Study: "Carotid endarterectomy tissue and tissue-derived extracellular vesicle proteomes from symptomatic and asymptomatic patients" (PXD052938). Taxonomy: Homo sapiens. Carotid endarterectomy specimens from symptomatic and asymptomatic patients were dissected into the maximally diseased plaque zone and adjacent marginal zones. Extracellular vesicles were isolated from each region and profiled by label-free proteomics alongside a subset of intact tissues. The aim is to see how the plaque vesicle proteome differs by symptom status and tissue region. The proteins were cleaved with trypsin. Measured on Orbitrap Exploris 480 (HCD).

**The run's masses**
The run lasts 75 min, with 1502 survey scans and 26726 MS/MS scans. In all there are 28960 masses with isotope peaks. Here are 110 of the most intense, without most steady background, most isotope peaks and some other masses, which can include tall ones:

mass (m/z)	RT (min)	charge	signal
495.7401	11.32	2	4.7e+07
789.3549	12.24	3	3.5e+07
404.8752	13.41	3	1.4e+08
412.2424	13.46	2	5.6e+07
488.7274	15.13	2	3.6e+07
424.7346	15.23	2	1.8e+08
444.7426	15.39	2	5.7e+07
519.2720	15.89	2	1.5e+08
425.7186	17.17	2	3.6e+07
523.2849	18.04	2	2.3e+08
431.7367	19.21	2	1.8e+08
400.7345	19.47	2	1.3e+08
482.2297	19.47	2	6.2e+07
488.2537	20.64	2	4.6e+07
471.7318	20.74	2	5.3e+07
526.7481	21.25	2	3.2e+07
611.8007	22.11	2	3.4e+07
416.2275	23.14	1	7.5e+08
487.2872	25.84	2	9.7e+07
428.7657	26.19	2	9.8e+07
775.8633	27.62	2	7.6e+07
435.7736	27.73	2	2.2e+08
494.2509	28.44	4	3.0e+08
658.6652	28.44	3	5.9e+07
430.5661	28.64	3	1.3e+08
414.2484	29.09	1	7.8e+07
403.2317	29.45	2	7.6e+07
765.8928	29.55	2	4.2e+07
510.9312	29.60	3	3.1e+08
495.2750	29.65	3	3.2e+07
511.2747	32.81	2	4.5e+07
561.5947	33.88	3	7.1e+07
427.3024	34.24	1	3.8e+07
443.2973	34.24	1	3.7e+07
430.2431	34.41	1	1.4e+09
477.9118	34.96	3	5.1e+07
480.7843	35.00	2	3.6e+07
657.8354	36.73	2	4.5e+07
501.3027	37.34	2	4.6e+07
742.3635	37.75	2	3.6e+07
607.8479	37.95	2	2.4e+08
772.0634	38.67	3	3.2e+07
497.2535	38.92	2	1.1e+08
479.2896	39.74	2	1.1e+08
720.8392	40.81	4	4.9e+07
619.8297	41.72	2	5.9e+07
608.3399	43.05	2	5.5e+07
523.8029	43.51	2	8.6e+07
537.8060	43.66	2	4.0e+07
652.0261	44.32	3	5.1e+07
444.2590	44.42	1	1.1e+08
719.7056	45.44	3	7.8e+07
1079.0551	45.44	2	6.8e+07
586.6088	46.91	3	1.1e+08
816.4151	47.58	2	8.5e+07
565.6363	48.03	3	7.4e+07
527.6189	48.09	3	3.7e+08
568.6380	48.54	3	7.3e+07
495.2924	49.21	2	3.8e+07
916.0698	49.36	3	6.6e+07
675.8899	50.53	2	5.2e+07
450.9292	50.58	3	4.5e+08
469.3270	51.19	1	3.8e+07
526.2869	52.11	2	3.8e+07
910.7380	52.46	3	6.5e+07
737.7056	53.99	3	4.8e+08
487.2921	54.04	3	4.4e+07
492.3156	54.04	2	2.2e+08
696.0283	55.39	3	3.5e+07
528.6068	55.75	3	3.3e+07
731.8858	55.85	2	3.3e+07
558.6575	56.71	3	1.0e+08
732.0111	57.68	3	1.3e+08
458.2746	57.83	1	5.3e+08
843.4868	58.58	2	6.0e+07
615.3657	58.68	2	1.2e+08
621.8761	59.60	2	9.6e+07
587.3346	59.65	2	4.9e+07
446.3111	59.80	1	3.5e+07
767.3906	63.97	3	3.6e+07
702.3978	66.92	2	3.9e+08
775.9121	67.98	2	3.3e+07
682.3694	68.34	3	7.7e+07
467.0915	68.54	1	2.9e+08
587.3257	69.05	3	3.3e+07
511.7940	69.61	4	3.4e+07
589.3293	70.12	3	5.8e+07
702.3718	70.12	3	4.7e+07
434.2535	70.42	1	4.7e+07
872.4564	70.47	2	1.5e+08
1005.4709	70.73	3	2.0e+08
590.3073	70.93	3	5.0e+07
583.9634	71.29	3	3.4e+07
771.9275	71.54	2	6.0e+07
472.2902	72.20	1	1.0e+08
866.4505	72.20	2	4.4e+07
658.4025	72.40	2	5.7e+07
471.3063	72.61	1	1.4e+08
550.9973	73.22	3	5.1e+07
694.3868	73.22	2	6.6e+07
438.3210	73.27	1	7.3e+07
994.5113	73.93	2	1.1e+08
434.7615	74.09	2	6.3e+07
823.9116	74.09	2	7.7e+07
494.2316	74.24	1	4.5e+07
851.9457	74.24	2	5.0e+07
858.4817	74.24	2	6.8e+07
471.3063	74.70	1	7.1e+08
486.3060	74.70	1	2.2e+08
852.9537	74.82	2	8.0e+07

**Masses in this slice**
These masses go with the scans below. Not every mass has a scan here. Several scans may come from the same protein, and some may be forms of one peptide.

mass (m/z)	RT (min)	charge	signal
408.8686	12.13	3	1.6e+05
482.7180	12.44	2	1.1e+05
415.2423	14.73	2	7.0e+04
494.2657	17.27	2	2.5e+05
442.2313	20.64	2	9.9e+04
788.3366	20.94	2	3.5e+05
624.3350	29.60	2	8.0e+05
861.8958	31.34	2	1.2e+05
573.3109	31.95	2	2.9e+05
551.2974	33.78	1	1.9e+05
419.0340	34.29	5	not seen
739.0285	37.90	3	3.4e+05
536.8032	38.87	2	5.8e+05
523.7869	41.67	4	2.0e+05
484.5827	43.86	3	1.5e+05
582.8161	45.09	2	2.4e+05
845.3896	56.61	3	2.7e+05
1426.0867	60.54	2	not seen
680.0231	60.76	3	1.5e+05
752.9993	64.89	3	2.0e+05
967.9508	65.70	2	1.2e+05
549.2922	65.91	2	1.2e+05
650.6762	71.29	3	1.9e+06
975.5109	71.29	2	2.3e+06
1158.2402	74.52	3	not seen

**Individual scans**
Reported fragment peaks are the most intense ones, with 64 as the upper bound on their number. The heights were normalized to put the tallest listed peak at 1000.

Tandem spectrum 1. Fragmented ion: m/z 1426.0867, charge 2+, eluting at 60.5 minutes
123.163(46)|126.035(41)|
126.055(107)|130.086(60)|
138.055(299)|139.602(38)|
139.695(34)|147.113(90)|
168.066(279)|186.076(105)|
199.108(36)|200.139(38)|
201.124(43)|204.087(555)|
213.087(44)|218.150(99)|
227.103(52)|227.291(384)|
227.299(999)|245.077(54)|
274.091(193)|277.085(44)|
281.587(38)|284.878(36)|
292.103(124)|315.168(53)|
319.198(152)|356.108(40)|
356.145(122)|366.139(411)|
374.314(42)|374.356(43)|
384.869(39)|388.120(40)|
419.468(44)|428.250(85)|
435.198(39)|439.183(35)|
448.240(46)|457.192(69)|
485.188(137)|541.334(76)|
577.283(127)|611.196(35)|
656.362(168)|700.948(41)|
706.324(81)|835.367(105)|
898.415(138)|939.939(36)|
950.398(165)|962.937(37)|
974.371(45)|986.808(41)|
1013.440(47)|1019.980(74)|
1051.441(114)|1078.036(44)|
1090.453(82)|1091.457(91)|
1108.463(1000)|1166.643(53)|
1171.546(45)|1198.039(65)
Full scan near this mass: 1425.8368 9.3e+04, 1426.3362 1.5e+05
Peak identities: none made
Top hit: unassigned

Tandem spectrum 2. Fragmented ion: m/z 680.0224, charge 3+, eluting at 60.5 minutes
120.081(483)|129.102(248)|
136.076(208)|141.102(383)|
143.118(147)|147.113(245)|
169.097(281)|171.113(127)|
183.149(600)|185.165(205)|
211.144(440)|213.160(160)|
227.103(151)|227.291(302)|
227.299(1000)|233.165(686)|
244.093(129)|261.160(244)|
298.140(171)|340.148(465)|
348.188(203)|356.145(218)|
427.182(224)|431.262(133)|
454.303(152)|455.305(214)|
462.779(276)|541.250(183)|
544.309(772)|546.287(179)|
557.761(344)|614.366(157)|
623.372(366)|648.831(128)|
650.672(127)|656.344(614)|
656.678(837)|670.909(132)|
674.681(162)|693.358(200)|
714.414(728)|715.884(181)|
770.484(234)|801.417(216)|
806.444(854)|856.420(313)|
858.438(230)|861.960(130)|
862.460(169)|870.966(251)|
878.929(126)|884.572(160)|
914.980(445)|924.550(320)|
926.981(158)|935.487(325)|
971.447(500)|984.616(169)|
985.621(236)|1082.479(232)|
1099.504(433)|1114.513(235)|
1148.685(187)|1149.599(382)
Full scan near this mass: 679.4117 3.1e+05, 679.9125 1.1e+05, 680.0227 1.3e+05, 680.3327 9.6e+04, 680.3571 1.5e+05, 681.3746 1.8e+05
Peak identities: none made
Top hit: unassigned

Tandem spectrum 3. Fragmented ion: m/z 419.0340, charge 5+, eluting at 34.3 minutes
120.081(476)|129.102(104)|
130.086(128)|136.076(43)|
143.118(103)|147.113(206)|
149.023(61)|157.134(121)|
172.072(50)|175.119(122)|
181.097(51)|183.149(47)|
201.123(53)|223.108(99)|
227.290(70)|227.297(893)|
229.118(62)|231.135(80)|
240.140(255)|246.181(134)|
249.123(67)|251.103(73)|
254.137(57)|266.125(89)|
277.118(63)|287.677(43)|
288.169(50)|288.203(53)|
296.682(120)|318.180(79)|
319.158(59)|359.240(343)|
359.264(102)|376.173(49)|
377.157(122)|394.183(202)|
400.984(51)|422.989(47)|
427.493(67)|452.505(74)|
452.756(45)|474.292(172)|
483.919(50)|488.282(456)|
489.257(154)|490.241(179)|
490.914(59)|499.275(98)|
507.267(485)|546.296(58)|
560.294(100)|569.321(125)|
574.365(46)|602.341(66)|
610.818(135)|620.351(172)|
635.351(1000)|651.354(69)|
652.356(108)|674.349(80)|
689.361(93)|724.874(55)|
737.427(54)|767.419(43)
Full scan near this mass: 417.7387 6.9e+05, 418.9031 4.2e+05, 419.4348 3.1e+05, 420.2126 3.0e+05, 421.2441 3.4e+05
Peak identities:
y1 147.113
y2 246.181
y3 359.264
y4 474.292
y8+++ 318.180
y13+++ 499.275
y15+++ 569.321
b2 172.072
y1-H2O 129.102
y1-NH3 130.086
Top hit: NGLTPLHVAVHHNNLDIVK
Probability correct: 90%
Protein: Ankyrin-1 (ANK1, P16157)
Probably co-isolated: QHQIIFEAIR, 3+, precursor 418.90. Ions: y1 175.119, b2 266.125, y2 288.203, y3 359.240, b3 394.183, y4 488.282, b4 507.267, b5 620.351, y5 635.351, b6 767.419

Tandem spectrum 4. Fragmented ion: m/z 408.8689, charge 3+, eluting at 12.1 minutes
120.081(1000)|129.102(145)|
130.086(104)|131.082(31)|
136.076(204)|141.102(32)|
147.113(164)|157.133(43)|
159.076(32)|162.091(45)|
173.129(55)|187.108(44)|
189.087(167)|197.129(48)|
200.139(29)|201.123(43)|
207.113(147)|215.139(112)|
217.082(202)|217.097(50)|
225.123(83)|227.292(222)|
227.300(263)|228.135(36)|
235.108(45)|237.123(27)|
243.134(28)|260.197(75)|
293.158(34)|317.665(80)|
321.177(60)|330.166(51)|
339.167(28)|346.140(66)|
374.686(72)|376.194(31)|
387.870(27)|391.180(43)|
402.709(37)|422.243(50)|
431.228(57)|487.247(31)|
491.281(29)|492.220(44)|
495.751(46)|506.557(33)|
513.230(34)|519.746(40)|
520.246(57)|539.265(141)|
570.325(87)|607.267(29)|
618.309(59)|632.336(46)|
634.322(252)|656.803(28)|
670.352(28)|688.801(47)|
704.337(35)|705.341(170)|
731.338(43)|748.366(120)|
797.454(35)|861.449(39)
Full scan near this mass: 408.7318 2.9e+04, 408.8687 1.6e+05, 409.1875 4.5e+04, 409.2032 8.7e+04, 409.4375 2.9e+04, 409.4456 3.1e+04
Peak identities:
y1 147.113
y3 422.243
y5 634.322
y5++ 317.665
y6 748.366
y6++ 374.686
y7 861.449
y7++ 431.228
y8++ 495.751
y9++ 539.265
b2 235.108
y1-H2O 129.102
y1-NH3 130.086
y4-NH3 520.246
y5-CH4SO 570.325
y6-NH3 731.338
y7-CH4SO 797.454
b2-H2O 217.097
b3-H2O 346.140
a2 207.113
internal SE-CO 189.087
internal IN-CO 200.139
internal EI-CO 215.139
internal SE 217.082
internal EI-H2O 225.123
internal IN 228.135
internal EI 243.134
internal SEI 330.166
imm F 120.081
Top hit: FSEINPDM(ox)KK
Probability correct: 99%
Protein: Adhesion G protein-coupled receptor E5 (ADGRE5, P48960)

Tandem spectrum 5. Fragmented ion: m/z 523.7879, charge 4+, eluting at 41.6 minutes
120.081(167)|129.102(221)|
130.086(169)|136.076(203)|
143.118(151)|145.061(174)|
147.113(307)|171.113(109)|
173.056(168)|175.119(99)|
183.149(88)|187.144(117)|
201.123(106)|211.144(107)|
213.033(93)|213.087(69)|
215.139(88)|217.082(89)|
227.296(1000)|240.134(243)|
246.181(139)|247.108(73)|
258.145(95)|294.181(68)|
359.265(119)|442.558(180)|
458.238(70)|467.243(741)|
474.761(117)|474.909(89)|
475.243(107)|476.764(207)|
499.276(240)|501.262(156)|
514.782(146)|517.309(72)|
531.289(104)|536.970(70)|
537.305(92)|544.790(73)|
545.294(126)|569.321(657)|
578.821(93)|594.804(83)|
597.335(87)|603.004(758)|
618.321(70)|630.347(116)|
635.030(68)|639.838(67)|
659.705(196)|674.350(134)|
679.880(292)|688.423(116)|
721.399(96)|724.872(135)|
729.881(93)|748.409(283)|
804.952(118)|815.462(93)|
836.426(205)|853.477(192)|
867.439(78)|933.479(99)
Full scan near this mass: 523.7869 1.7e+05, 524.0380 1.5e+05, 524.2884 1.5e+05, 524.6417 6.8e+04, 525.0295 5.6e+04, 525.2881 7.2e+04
Relative to scan 3, this peptide measures about 0.99 Da heavier. Shared peaks include that scan's y1, y2, y3, y13+++ and y15+++. Moved by the same mass: that scan's b2 to 173.056.
Peak identities:
y1 147.113
y2 246.181
y3 359.265
y7 815.462
y8++ 476.764
y9++ 545.294
y11++ 630.347
y12++ 679.880
y13++ 748.409
y13+++ 499.276
y14++ 804.952
y14+++ 536.970
y15++ 853.477
y15+++ 569.321
y16+++ 603.004
y18+++ 659.705
b2 173.056
b16++ 867.439
y1-H2O 129.102
y1-NH3 130.086
a2 145.061
a3 258.145
internal GL-CO 143.118
internal GL 171.113
internal PL-CO 183.149
internal LT-CO 187.144
internal PL 211.144
internal LT 215.139
y14+++ iso1 537.305
Top hit: N(deam)GLTPLHVAVHHNNLDIVK
Probability correct: 95%
Protein: Ankyrin-1 (ANK1, P16157)

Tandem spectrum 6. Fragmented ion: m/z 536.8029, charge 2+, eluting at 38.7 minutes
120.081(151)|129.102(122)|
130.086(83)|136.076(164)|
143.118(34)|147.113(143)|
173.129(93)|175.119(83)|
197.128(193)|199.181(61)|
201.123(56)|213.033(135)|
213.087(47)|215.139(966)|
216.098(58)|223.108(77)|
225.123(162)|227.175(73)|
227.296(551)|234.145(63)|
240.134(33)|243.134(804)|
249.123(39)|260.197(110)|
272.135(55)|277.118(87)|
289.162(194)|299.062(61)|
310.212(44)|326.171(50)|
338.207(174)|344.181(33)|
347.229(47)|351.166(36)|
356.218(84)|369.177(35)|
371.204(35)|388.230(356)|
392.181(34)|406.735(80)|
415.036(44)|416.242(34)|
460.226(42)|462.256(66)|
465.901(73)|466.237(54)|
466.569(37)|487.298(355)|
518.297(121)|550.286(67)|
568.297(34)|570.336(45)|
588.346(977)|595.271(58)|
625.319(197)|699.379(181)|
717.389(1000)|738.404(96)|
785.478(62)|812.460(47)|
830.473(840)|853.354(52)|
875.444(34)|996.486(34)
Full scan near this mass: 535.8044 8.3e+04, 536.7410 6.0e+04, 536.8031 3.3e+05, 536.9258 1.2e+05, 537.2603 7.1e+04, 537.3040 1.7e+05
Peak identities:
y1 175.119
y2 289.162
y3 388.230
y4 487.298
y5 588.346
y6 717.389
y7 830.473
b2 243.134
b3 356.218
y2-NH3 272.135
y3-NH3 371.204
y5-H2O 570.336
y6-H2O 699.379
y7-H2O 812.460
y7-H2O++ 406.735
b2-H2O 225.123
b3-H2O 338.207
b5-H2O 568.297
a2 215.139
internal TV-CO 173.129
internal LL-CO 199.181
internal TV 201.123
internal LL 227.175
internal LET-H2O 326.171
internal LET 344.181
Top hit: ELLETVVNR
Probability correct: 99%
Protein: Apolipoprotein C-IV (APOC4, P55056)

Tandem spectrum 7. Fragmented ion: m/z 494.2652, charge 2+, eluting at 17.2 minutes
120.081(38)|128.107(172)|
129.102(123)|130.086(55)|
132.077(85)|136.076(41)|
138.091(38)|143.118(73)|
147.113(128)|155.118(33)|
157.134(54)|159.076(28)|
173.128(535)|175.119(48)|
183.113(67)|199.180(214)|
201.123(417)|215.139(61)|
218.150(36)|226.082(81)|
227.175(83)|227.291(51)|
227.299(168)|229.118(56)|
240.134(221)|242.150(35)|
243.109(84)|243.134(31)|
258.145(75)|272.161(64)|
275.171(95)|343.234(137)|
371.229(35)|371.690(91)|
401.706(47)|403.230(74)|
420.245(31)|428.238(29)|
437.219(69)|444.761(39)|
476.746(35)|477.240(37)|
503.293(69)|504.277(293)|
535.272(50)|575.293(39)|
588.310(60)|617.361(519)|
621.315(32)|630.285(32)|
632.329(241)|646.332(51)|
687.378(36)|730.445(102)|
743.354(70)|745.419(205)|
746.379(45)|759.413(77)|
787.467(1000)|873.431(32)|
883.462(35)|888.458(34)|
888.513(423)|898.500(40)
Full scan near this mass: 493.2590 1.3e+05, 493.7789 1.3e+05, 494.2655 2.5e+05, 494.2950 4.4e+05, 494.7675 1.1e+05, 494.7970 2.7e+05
Peak identities:
y1 175.119
y4 503.293
y6 745.419
b2 243.109
y7-H2O++ 428.238
b2-NH3 226.082
Top hit: NQLESLQR
Probability correct: 90%
Protein: SLC35A4 upstream open reading frame protein (SLC35A4, L0R6Q1)

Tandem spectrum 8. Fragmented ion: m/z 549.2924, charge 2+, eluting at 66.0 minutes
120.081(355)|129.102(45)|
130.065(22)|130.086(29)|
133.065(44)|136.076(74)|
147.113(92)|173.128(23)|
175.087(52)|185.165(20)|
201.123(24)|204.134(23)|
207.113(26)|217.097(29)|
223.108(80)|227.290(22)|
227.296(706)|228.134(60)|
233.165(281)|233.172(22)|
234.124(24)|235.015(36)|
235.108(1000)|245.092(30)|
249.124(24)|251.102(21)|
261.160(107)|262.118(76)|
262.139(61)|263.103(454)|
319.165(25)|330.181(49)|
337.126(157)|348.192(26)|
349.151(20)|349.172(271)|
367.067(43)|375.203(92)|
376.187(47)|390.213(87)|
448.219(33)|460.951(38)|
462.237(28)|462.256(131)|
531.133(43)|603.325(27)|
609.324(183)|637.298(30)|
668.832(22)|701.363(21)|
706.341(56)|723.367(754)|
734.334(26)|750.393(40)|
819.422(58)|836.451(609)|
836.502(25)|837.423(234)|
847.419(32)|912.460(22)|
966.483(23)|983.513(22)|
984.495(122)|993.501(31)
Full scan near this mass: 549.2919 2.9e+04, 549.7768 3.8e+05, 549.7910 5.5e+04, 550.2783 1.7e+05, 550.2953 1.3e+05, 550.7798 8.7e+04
Peak identities:
y1 147.113
y2 204.134
y3 390.213
y5 603.325
y6 750.393
y7 837.423
y8 984.495
b2 261.160
b3 348.192
y1-H2O 129.102
y1-NH3 130.086
y7-H2O 819.422
y8-H2O 966.483
b3-H2O 330.181
a2 233.165
internal SFN 349.151
internal SFNV 448.219
imm F 120.081
Top hit: IFSFNVWGK
Probability correct: 99%
Protein: B-cell receptor-associated protein 29 (BCAP29, Q9UHQ4)

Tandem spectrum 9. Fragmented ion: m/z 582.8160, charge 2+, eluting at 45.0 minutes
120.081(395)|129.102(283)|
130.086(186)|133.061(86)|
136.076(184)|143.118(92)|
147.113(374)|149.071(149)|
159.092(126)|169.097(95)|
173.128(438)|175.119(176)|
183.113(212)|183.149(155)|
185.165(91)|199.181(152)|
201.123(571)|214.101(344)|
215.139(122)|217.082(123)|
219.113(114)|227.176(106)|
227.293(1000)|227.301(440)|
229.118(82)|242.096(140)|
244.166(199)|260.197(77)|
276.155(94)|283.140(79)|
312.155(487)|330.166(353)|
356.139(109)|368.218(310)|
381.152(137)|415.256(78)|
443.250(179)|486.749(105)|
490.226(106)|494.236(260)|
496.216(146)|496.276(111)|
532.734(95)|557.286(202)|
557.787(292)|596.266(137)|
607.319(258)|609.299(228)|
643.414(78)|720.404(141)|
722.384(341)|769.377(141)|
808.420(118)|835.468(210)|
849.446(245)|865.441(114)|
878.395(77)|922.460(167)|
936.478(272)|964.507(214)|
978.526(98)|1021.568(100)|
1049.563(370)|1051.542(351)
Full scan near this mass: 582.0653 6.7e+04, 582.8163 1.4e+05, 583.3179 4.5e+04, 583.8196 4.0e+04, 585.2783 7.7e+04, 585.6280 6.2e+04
Peak identities:
y5 496.216
y6 609.299
y7 722.384
y8 835.468
y9 964.507
y10 1051.542
b2 201.123
b3 330.166
b4 443.250
b9 978.526
b10 1049.563
y2-H2O 169.097
b2-H2O 183.113
b3-H2O 312.155
a2 173.128
a4 415.256
a10 1021.568
internal DHGA 381.152
Top hit: ISEILLDHGAP
Probability correct: 99%
Protein: Ankyrin-1 (ANK1, P16157)

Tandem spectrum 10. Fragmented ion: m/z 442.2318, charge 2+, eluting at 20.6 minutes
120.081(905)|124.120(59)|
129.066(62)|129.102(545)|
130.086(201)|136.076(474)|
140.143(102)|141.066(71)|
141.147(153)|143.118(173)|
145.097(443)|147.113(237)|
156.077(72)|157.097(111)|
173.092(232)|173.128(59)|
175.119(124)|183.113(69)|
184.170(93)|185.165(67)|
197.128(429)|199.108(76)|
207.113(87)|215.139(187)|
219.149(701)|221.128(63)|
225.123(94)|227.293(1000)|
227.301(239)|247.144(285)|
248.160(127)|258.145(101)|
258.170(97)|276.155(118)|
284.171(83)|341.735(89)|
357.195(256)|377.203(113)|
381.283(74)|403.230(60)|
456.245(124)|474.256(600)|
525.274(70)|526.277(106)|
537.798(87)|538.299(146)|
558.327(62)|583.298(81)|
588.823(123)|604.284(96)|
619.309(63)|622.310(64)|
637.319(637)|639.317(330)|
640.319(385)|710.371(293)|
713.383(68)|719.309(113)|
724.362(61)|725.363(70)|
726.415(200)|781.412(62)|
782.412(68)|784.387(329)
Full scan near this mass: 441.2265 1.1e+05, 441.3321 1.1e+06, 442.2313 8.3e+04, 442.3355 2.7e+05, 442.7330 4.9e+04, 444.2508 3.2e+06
Peak identities:
y1 147.113
y2 276.155
y3 377.203
y4 474.256
y5 637.319
y6 784.387
b2 247.144
y1-H2O 129.102
y1-NH3 130.086
y2-H2O 258.145
y4-H2O 456.245
y5-H2O 619.309
a2 219.149
imm F 120.081
imm Y 136.076
Top hit: VFYPTEK
Probability correct: 99%
Protein: Cell surface glycoprotein MUC18 (MCAM, P43121)

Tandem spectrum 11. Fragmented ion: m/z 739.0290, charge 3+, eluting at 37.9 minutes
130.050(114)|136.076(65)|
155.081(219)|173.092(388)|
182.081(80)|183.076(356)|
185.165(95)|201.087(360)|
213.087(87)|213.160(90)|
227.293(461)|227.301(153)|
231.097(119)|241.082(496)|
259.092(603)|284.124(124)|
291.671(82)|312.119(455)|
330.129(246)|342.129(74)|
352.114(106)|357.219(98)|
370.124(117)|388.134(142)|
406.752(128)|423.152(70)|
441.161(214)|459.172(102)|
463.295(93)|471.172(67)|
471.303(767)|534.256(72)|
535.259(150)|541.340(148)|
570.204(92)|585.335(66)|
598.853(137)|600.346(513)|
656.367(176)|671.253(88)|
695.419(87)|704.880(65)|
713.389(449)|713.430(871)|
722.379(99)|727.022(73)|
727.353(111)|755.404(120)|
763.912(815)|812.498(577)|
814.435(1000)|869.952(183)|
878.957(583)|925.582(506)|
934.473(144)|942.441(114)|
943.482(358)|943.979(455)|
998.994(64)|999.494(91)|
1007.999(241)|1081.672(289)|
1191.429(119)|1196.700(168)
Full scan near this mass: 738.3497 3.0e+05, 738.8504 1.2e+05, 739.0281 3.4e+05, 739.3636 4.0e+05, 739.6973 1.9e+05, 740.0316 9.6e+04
Peak identities:
y4 471.303
y5 600.346
y6 713.430
y6++ 357.219
y7 812.498
y7++ 406.752
y8 925.582
y8++ 463.295
y10 1081.672
y10++ 541.340
y11 1196.700
y11++ 598.853
y12++ 656.367
y13++ 713.389
y14++ 763.912
y15++ 814.435
y16++ 878.957
y17++ 943.482
y18++ 1007.999
b2 201.087
b3 330.129
b4 459.172
b11 1191.429
y5-H2O++ 291.671
y6-H2O 695.419
y13-NH3++ 704.880
y14-NH3++ 755.404
y16-H2O++ 869.952
y17-H2O++ 934.473
y18-H2O++ 998.994
y18-NH3++ 999.494
b2-H2O 183.076
b3-H2O 312.119
b4-H2O 441.161
b5-H2O 570.204
b6-H2O 671.253
a2 173.092
internal VL-CO 185.165
internal ET-H2O 213.087
internal VL 213.160
internal ET 231.097
internal EE-H2O 241.082
internal EE 259.092
internal EEE-H2O 370.124
internal EEE 388.134
y17++ iso1 943.979
Top hit: EAEEETTNDN(deam)GVLVLEPARK
Probability correct: 99%
Protein: Cell surface glycoprotein MUC18 (MCAM, P43121)

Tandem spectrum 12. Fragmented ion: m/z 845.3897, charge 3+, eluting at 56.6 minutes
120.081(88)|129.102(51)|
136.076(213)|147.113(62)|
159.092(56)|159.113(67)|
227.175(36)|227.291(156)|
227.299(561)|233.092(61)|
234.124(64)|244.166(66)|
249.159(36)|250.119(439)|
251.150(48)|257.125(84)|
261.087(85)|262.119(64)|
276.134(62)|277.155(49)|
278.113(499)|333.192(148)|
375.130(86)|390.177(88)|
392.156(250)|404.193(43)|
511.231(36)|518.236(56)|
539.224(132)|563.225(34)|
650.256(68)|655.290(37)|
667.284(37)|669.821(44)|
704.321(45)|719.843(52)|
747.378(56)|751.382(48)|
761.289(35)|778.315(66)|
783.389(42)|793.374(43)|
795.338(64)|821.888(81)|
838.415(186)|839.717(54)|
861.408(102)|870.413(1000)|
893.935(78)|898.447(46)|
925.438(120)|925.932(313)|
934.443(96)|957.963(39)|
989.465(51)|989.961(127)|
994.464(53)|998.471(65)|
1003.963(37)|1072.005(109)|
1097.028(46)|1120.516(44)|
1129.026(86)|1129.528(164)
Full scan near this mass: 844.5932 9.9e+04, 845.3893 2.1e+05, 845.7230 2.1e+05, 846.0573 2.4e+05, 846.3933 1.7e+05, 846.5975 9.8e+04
Peak identities:
y1 147.113
y2 333.192
y6 751.382
y7 898.447
y13++ 719.843
y14++ 793.374
y15++ 821.888
y16++ 870.413
y17++ 934.443
y18++ 998.471
y19++ 1072.005
y20++ 1129.026
b2 278.113
b3 392.156
b4 539.224
b5 667.284
b6 795.338
y1-H2O 129.102
y16-CH4SO++ 838.415
y16-H2O++ 861.408
y17-H2O++ 925.438
y17-NH3++ 925.932
y18-H2O++ 989.465
y18-NH3++ 989.961
y20-CH4SO++ 1097.028
y20-NH3++ 1120.516
b2-NH3 261.087
b3-NH3 375.130
b5-NH3 650.256
b6-NH3 778.315
a2 250.119
a4 511.231
parent-NH3+++ 839.717
internal NF-CO 234.124
internal QQ 257.125
internal NF 262.119
internal FQ 276.134
internal NFQ 390.177
internal FQQ 404.193
internal NFQQ 518.236
imm F 120.081
imm Y 136.076
imm W 159.092
y20++ iso1 1129.528
Top hit: NYNFQQPGFTSGTGHFTAM(ox)VWK
Probability correct: 99%
Protein: Golgi-associated plant pathogenesis-related protein 1 (GLIPR2, Q9H4G4)

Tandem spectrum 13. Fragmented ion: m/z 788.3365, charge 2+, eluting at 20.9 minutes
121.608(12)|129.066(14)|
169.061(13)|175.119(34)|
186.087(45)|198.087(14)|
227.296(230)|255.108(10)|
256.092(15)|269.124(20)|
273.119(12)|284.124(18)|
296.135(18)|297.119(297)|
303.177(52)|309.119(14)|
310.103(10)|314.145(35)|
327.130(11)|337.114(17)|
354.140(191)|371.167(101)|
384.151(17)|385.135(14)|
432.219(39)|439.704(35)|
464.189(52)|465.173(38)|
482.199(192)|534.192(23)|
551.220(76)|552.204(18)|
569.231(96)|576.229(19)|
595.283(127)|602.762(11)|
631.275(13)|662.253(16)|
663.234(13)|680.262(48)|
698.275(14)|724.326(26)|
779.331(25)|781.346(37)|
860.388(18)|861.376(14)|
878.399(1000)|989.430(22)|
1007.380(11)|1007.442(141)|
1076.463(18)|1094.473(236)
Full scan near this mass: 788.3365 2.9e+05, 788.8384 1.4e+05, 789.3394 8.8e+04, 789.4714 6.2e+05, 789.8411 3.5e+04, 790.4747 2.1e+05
Peak identities:
y1 175.119
y2 303.177
y3 432.219
y4 595.283
y5 724.326
y6 781.346
y7 878.399
y7++ 439.704
y8 1007.442
y9 1094.473
b2 169.061
b3 297.119
b4 354.140
b5 482.199
b6 569.231
b7 698.275
y7-H2O 860.388
y7-NH3 861.376
y8-H2O 989.430
y9-H2O 1076.463
y10-H2O++ 602.762
y11-H2O++ 631.275
b4-NH3 337.114
b5-H2O 464.189
b5-NH3 465.173
b6-H2O 551.220
b6-NH3 552.204
b7-H2O 680.262
a3 269.124
parent-H2O++ 779.331
internal GQ 186.087
internal GQS-H2O 255.108
internal GQS 273.119
internal EPG 284.124
internal QGQ 314.145
internal GQGQ 371.167
internal PGEYE 576.229
Top hit: (pyro)-QGQGQSEPGEYEQR
Probability correct: 99%
Protein: Cell surface glycoprotein MUC18 (MCAM, P43121)

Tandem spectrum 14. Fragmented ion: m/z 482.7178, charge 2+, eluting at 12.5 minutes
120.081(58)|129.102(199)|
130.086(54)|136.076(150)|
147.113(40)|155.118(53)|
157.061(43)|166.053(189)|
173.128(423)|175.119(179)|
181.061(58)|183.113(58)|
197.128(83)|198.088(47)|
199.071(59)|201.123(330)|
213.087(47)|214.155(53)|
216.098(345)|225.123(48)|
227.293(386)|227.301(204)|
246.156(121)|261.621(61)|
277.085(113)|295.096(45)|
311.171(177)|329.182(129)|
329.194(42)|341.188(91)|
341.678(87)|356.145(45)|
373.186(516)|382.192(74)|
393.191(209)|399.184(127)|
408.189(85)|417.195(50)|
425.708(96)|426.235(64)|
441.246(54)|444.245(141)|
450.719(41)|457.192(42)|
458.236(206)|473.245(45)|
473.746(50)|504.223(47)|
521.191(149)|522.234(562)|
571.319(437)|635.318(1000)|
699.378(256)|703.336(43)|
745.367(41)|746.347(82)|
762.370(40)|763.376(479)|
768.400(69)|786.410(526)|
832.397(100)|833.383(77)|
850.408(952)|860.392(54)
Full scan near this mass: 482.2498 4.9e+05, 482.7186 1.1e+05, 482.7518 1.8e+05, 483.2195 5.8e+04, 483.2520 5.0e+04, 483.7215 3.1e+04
Peak identities:
y1 166.053
y2 295.096
y4 521.191
y6 762.370
b4 444.245
y2-H2O 277.085
y4-CH4SO 457.192
b4-H2O 426.235
parent-CH4SO++ 450.719
Top hit: SDKLPEEM(ox)
Probability correct: 65%
Protein: Cell surface glycoprotein MUC18 (MCAM, P43121), if the peptide is right

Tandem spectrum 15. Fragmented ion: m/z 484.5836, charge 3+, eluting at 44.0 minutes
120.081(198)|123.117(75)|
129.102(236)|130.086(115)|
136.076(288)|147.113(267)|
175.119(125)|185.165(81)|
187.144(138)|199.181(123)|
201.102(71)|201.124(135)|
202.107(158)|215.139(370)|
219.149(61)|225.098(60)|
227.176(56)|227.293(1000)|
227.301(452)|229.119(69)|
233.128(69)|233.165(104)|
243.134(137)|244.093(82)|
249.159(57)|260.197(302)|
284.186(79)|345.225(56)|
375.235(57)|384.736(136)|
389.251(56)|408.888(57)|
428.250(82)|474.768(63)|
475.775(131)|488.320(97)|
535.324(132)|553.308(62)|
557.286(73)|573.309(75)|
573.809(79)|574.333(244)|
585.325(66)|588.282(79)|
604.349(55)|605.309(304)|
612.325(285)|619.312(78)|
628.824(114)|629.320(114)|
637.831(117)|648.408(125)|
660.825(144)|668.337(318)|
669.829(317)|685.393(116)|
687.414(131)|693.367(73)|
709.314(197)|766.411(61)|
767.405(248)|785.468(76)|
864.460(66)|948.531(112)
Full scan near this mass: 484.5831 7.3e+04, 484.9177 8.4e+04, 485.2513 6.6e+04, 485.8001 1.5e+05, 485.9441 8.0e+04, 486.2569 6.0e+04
Peak identities:
y1 147.113
y2 260.197
y4 535.324
y5 648.408
y6 785.468
y7 948.531
y7++ 474.768
y9++ 605.309
y10++ 669.829
b2 243.134
y1-H2O 129.102
y1-NH3 130.086
y9-CH4SO++ 573.309
y10-CH4SO++ 637.831
y10-H2O++ 660.825
a2 215.139
imm F 120.081
imm Y 136.076
y9-CH4SO++ iso1 573.809
Top hit: LENM(ox)YHLFQLK
Probability correct: 99%
Protein: Spectrin beta chain, erythrocytic (SPTB, P11277)
Probably co-isolated: REAPVDVLTQIGR, 3+, precursor 485.27. Ions: y1 175.119, y3 345.225, b5 553.308, y5 574.333, b6 668.337, y6 687.414, b7 767.405

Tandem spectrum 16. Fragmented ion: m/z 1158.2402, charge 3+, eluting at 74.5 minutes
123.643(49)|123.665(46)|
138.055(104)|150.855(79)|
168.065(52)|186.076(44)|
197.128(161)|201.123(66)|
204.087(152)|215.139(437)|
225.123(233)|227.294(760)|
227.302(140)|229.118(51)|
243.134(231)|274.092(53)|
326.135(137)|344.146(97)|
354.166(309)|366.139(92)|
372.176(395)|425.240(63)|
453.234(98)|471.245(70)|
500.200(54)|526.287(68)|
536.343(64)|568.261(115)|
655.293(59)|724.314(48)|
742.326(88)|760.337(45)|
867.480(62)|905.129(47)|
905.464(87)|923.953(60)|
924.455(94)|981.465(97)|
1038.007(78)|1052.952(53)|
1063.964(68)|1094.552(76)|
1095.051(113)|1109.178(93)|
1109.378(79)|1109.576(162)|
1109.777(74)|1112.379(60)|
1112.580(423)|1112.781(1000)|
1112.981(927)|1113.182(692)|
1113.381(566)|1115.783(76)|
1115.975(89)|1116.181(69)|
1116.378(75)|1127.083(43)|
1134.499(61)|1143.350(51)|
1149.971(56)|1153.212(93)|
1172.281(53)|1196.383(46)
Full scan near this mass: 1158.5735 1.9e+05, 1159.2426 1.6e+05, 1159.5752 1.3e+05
Peak identities:
y4 536.343
y9 1112.580
y16++ 923.953
y17++ 981.465
y18++ 1038.007
y19++ 1094.552
b2 243.134
b3 372.176
b4 471.245
b7 760.337
b2-H2O 225.123
b3-H2O 354.166
b4-H2O 453.234
b5-H2O 568.261
b6-H2O 655.293
b7-H2O 742.326
a2 215.139
internal EVD-H2O 326.135
internal EVD 344.146
internal PSVLE 526.287
y16++ iso1 924.455
y19++ iso1 1095.051
Top hit: EIEVDSSPSVLEILDTAGTEQFASM(ox)RDLYIK
Probability correct: 90%
Protein: Ras-related protein Rap-2b (RAP2B, P61225) (or a close relative)

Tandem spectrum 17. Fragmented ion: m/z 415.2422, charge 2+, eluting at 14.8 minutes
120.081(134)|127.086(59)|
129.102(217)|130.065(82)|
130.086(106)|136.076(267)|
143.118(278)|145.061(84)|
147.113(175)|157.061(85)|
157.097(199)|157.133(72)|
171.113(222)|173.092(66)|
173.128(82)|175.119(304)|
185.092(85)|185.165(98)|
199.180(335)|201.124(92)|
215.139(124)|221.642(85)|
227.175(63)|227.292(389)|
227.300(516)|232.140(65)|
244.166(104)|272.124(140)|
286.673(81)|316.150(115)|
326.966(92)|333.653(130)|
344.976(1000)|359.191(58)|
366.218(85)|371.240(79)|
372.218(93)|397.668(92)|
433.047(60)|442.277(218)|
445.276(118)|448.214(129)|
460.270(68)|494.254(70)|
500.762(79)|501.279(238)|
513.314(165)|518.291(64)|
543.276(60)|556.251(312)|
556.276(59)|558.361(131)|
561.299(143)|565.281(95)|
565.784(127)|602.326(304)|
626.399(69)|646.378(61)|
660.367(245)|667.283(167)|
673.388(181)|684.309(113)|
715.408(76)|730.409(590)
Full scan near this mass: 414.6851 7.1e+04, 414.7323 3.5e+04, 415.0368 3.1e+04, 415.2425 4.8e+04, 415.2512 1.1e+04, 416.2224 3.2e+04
Peak identities:
y1 147.113
y2 244.166
y3 359.191
y6 673.388
b2 157.097
y1-NH3 130.086
a2 129.102
Top hit: GVKSVDPK
Probability correct: 90%
Protein: Serine hydroxymethyltransferase, cytosolic (SHMT1, P34896)

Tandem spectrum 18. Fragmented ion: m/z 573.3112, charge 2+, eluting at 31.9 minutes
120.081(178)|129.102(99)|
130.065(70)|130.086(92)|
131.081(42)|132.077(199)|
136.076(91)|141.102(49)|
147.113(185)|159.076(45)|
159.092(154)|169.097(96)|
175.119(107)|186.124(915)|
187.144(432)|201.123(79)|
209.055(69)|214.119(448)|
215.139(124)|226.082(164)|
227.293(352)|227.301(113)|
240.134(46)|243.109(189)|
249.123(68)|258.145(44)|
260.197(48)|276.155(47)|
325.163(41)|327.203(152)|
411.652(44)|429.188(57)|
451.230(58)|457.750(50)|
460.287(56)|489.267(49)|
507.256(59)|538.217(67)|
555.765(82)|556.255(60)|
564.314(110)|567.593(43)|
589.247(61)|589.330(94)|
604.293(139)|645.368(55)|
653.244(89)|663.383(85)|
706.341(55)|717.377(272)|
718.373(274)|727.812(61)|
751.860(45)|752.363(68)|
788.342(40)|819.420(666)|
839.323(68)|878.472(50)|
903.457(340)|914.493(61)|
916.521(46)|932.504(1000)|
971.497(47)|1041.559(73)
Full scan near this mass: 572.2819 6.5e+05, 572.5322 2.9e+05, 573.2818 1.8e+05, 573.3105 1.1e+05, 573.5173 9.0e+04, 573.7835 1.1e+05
Peak identities:
y1 175.119
y4 460.287
y5 589.330
y6 718.373
y7 819.420
y8 932.504
b2 214.119
b3 327.203
b9 971.497
y8-H2O 914.493
y8-H2O++ 457.750
a2 186.124
internal LT-CO 187.144
internal LT 215.139
Top hit: NVLTEESVVR
Probability correct: 99%
Protein: C5a anaphylatoxin chemotactic receptor 1 (C5AR1, P21730)
Probably co-isolated: NQWIDNVEK, 2+, precursor 573.28. Ions: y1 147.113, b2 243.109, y2 276.155, b3 429.188, y4 489.267, y5 604.293, y6 717.377, y7 903.457

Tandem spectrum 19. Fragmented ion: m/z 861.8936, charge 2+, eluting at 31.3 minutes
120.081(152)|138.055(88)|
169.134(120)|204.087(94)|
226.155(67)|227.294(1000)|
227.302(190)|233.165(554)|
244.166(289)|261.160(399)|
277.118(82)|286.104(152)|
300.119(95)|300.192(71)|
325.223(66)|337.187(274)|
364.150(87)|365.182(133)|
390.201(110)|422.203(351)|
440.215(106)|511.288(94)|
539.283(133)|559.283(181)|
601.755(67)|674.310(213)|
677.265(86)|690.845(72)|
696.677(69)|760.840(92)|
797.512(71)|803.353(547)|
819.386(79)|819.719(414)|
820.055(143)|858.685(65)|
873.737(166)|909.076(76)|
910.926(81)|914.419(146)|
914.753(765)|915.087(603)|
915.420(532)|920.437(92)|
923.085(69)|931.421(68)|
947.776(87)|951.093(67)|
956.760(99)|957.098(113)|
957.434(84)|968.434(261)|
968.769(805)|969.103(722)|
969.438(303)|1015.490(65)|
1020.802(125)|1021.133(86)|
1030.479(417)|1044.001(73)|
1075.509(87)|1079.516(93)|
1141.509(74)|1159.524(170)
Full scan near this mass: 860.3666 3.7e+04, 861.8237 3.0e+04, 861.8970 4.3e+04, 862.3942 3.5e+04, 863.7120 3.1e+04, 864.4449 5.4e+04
Peak identities:
y2 244.166
y5 559.283
y6 674.310
y7 803.353
y9 1030.479
y10 1159.524
b2 261.160
b3 390.201
b8 920.437
y2-H2O 226.155
y10-H2O 1141.509
a2 233.165
internal FES 364.150
imm F 120.081
Top hit: LFESSENIEDSNNPK
Probability correct: 99%
Protein: Protein EVI2B (EVI2B, P34910)

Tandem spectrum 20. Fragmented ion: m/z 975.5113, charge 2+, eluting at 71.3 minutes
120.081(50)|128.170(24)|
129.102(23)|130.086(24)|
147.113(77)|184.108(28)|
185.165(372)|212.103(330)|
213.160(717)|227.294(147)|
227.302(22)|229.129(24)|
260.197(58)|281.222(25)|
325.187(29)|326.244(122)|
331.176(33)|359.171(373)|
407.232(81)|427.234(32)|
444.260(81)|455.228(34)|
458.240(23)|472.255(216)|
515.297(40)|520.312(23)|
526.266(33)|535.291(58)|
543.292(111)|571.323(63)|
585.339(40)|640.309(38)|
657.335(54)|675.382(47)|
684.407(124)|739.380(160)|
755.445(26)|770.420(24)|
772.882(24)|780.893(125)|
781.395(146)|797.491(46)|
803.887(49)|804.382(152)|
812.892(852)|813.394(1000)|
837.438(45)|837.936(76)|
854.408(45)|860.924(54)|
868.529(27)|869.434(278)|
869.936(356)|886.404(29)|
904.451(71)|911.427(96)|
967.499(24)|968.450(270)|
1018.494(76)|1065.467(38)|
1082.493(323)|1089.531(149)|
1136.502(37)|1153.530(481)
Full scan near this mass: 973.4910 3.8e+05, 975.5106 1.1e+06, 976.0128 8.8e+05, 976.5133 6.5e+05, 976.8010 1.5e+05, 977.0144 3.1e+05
Peak identities:
y1 147.113
y2 260.197
y3 407.232
y4 535.291
y6 739.380
y7 854.408
y8 911.427
y9 968.450
y10 1082.493
y11 1153.530
y15++ 812.892
y16++ 869.434
b2 213.160
b3 326.244
b6 684.407
b7 797.491
b8 868.529
y1-H2O 129.102
y1-NH3 130.086
y6-CH4SO 675.382
y9-CH4SO 904.451
y10-CH4SO 1018.494
y10-NH3 1065.467
y11-CH4SO 1089.531
y11-NH3 1136.502
y15-CH4SO++ 780.893
y15-H2O++ 803.887
y15-NH3++ 804.382
y16-CH4SO++ 837.438
y16-NH3++ 860.924
b5-NH3 520.312
a2 185.165
internal PN-CO 184.108
internal PN 212.103
internal LPN 325.187
internal PNF 359.171
internal LPNF 472.255
internal PNFLA 543.292
internal PNFLAN 657.335
imm F 120.081
y15-CH4SO++ iso1 781.395
y15++ iso1 813.394
y16-CH4SO++ iso1 837.936
y16++ iso1 869.936
Top hit: VILPNFLANGGDGFQM(ox)IK
Probability correct: 99%
Protein: 5'-nucleotidase (NT5E, P21589)

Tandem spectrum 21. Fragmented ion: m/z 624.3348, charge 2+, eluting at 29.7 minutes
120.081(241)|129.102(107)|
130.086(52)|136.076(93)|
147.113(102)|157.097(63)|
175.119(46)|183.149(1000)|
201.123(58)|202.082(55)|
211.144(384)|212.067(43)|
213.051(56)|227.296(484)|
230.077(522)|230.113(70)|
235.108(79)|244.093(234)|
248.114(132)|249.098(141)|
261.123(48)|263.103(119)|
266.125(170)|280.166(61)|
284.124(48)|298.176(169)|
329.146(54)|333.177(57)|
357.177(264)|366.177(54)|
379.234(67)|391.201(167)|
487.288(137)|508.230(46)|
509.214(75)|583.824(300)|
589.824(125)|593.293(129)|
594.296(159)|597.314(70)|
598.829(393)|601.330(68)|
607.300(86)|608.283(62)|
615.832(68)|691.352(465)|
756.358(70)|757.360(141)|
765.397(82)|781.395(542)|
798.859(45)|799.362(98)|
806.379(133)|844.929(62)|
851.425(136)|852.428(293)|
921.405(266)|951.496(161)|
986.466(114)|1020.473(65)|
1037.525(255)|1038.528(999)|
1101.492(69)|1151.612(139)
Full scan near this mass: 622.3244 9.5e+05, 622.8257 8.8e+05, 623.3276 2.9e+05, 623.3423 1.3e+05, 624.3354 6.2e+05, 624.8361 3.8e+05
Peak identities: none made
Top hit: no reliable match
Part of the spectrum fits: DNVDDPTGNFR, 2+, precursor 625.27. Ions: y1 175.119, b2 230.077, b3 329.146, y5 594.296, y6 691.352, y7 806.379, y8 921.405, y9 1020.473

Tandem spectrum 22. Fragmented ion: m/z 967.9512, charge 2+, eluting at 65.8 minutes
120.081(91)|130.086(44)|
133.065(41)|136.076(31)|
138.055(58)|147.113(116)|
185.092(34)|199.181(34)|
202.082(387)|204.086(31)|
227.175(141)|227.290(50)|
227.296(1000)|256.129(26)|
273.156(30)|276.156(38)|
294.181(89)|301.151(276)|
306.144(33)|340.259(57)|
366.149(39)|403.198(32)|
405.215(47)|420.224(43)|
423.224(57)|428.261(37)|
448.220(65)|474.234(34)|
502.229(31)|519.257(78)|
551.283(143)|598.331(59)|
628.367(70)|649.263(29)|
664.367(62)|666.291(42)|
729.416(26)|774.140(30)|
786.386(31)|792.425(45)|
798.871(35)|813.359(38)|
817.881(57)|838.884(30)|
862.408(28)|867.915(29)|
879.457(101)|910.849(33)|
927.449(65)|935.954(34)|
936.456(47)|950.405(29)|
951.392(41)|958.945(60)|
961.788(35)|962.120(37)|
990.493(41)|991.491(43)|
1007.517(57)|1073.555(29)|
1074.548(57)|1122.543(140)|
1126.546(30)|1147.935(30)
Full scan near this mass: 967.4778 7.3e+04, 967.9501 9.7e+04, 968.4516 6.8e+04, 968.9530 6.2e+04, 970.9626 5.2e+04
Peak identities:
y1 147.113
y2 294.181
y3 423.224
y4 551.283
y5 664.367
y6 792.425
y7 879.457
y8 1007.517
y9 1122.543
y13++ 817.881
b2 202.082
b3 301.151
b4 448.220
b5 519.257
b6 666.291
b7 813.359
y1-NH3 130.086
y3-H2O 405.215
y8-NH3 990.493
b5-NH3 502.229
b6-NH3 649.263
a3 273.156
a4 420.224
parent-CH4SO++ 935.954
parent-H2O++ 958.945
internal FAM(ox) 366.149
imm F 120.081
parent-CH4SO++ iso1 936.456
y8-NH3 iso1 991.491
Top hit: SNVFAM(ox)FDQSQIQEFK
Probability correct: 99%
Protein: Myosin regulatory light polypeptide 9 (MYL9, P24844) (or a close relative)

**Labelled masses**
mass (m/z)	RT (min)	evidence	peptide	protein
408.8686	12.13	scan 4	FSEINPDM(ox)KK	ADGRE5
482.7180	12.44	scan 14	SDKLPEEM(ox) (uncertain)	MCAM, if the peptide is right
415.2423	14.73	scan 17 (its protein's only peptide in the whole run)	GVKSVDPK	SHMT1 (rests on one peptide)
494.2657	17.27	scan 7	NQLESLQR	SLC35A4
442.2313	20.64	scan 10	VFYPTEK	MCAM
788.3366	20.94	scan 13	(pyro)-QGQGQSEPGEYEQR	MCAM
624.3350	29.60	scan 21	unlabelled	-
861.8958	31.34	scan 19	LFESSENIEDSNNPK	EVI2B
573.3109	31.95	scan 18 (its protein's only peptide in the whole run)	NVLTEESVVR	C5AR1 (rests on one peptide)
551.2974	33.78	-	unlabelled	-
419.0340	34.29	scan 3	NGLTPLHVAVHHNNLDIVK	ANK1
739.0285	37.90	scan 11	EAEEETTNDN(deam)GVLVLEPARK	MCAM
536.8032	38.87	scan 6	ELLETVVNR	APOC4
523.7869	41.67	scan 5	N(deam)GLTPLHVAVHHNNLDIVK	ANK1
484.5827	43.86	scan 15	LENM(ox)YHLFQLK	SPTB
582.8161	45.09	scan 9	ISEILLDHGAP	ANK1
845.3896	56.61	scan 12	NYNFQQPGFTSGTGHFTAM(ox)VWK	GLIPR2
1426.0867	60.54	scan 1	unlabelled	-
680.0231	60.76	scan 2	unlabelled	-
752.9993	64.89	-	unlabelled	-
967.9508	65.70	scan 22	SNVFAM(ox)FDQSQIQEFK	MYL9 (or a close relative)
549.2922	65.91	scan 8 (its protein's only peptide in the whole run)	IFSFNVWGK	BCAP29 (rests on one peptide)
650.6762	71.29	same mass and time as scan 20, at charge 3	VILPNFLANGGDGFQM(ox)IK	NT5E
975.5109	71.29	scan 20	VILPNFLANGGDGFQM(ox)IK	NT5E
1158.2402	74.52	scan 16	EIEVDSSPSVLEILDTAGTEQFASM(ox)RDLYIK	RAP2B (or a close relative)

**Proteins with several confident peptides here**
- Scans 3, 5 and 9: 2 peptides of Ankyrin-1 (ANK1, P16157). These scans cover residues 287-297 and 568-586 of its 1881 residues.
- Scans 10, 11 and 13: 3 peptides of Cell surface glycoprotein MUC18 (MCAM, P43121). These scans cover residues 78-91, 245-251 and 293-312 of its 646 residues. Scan 14 may belong here too.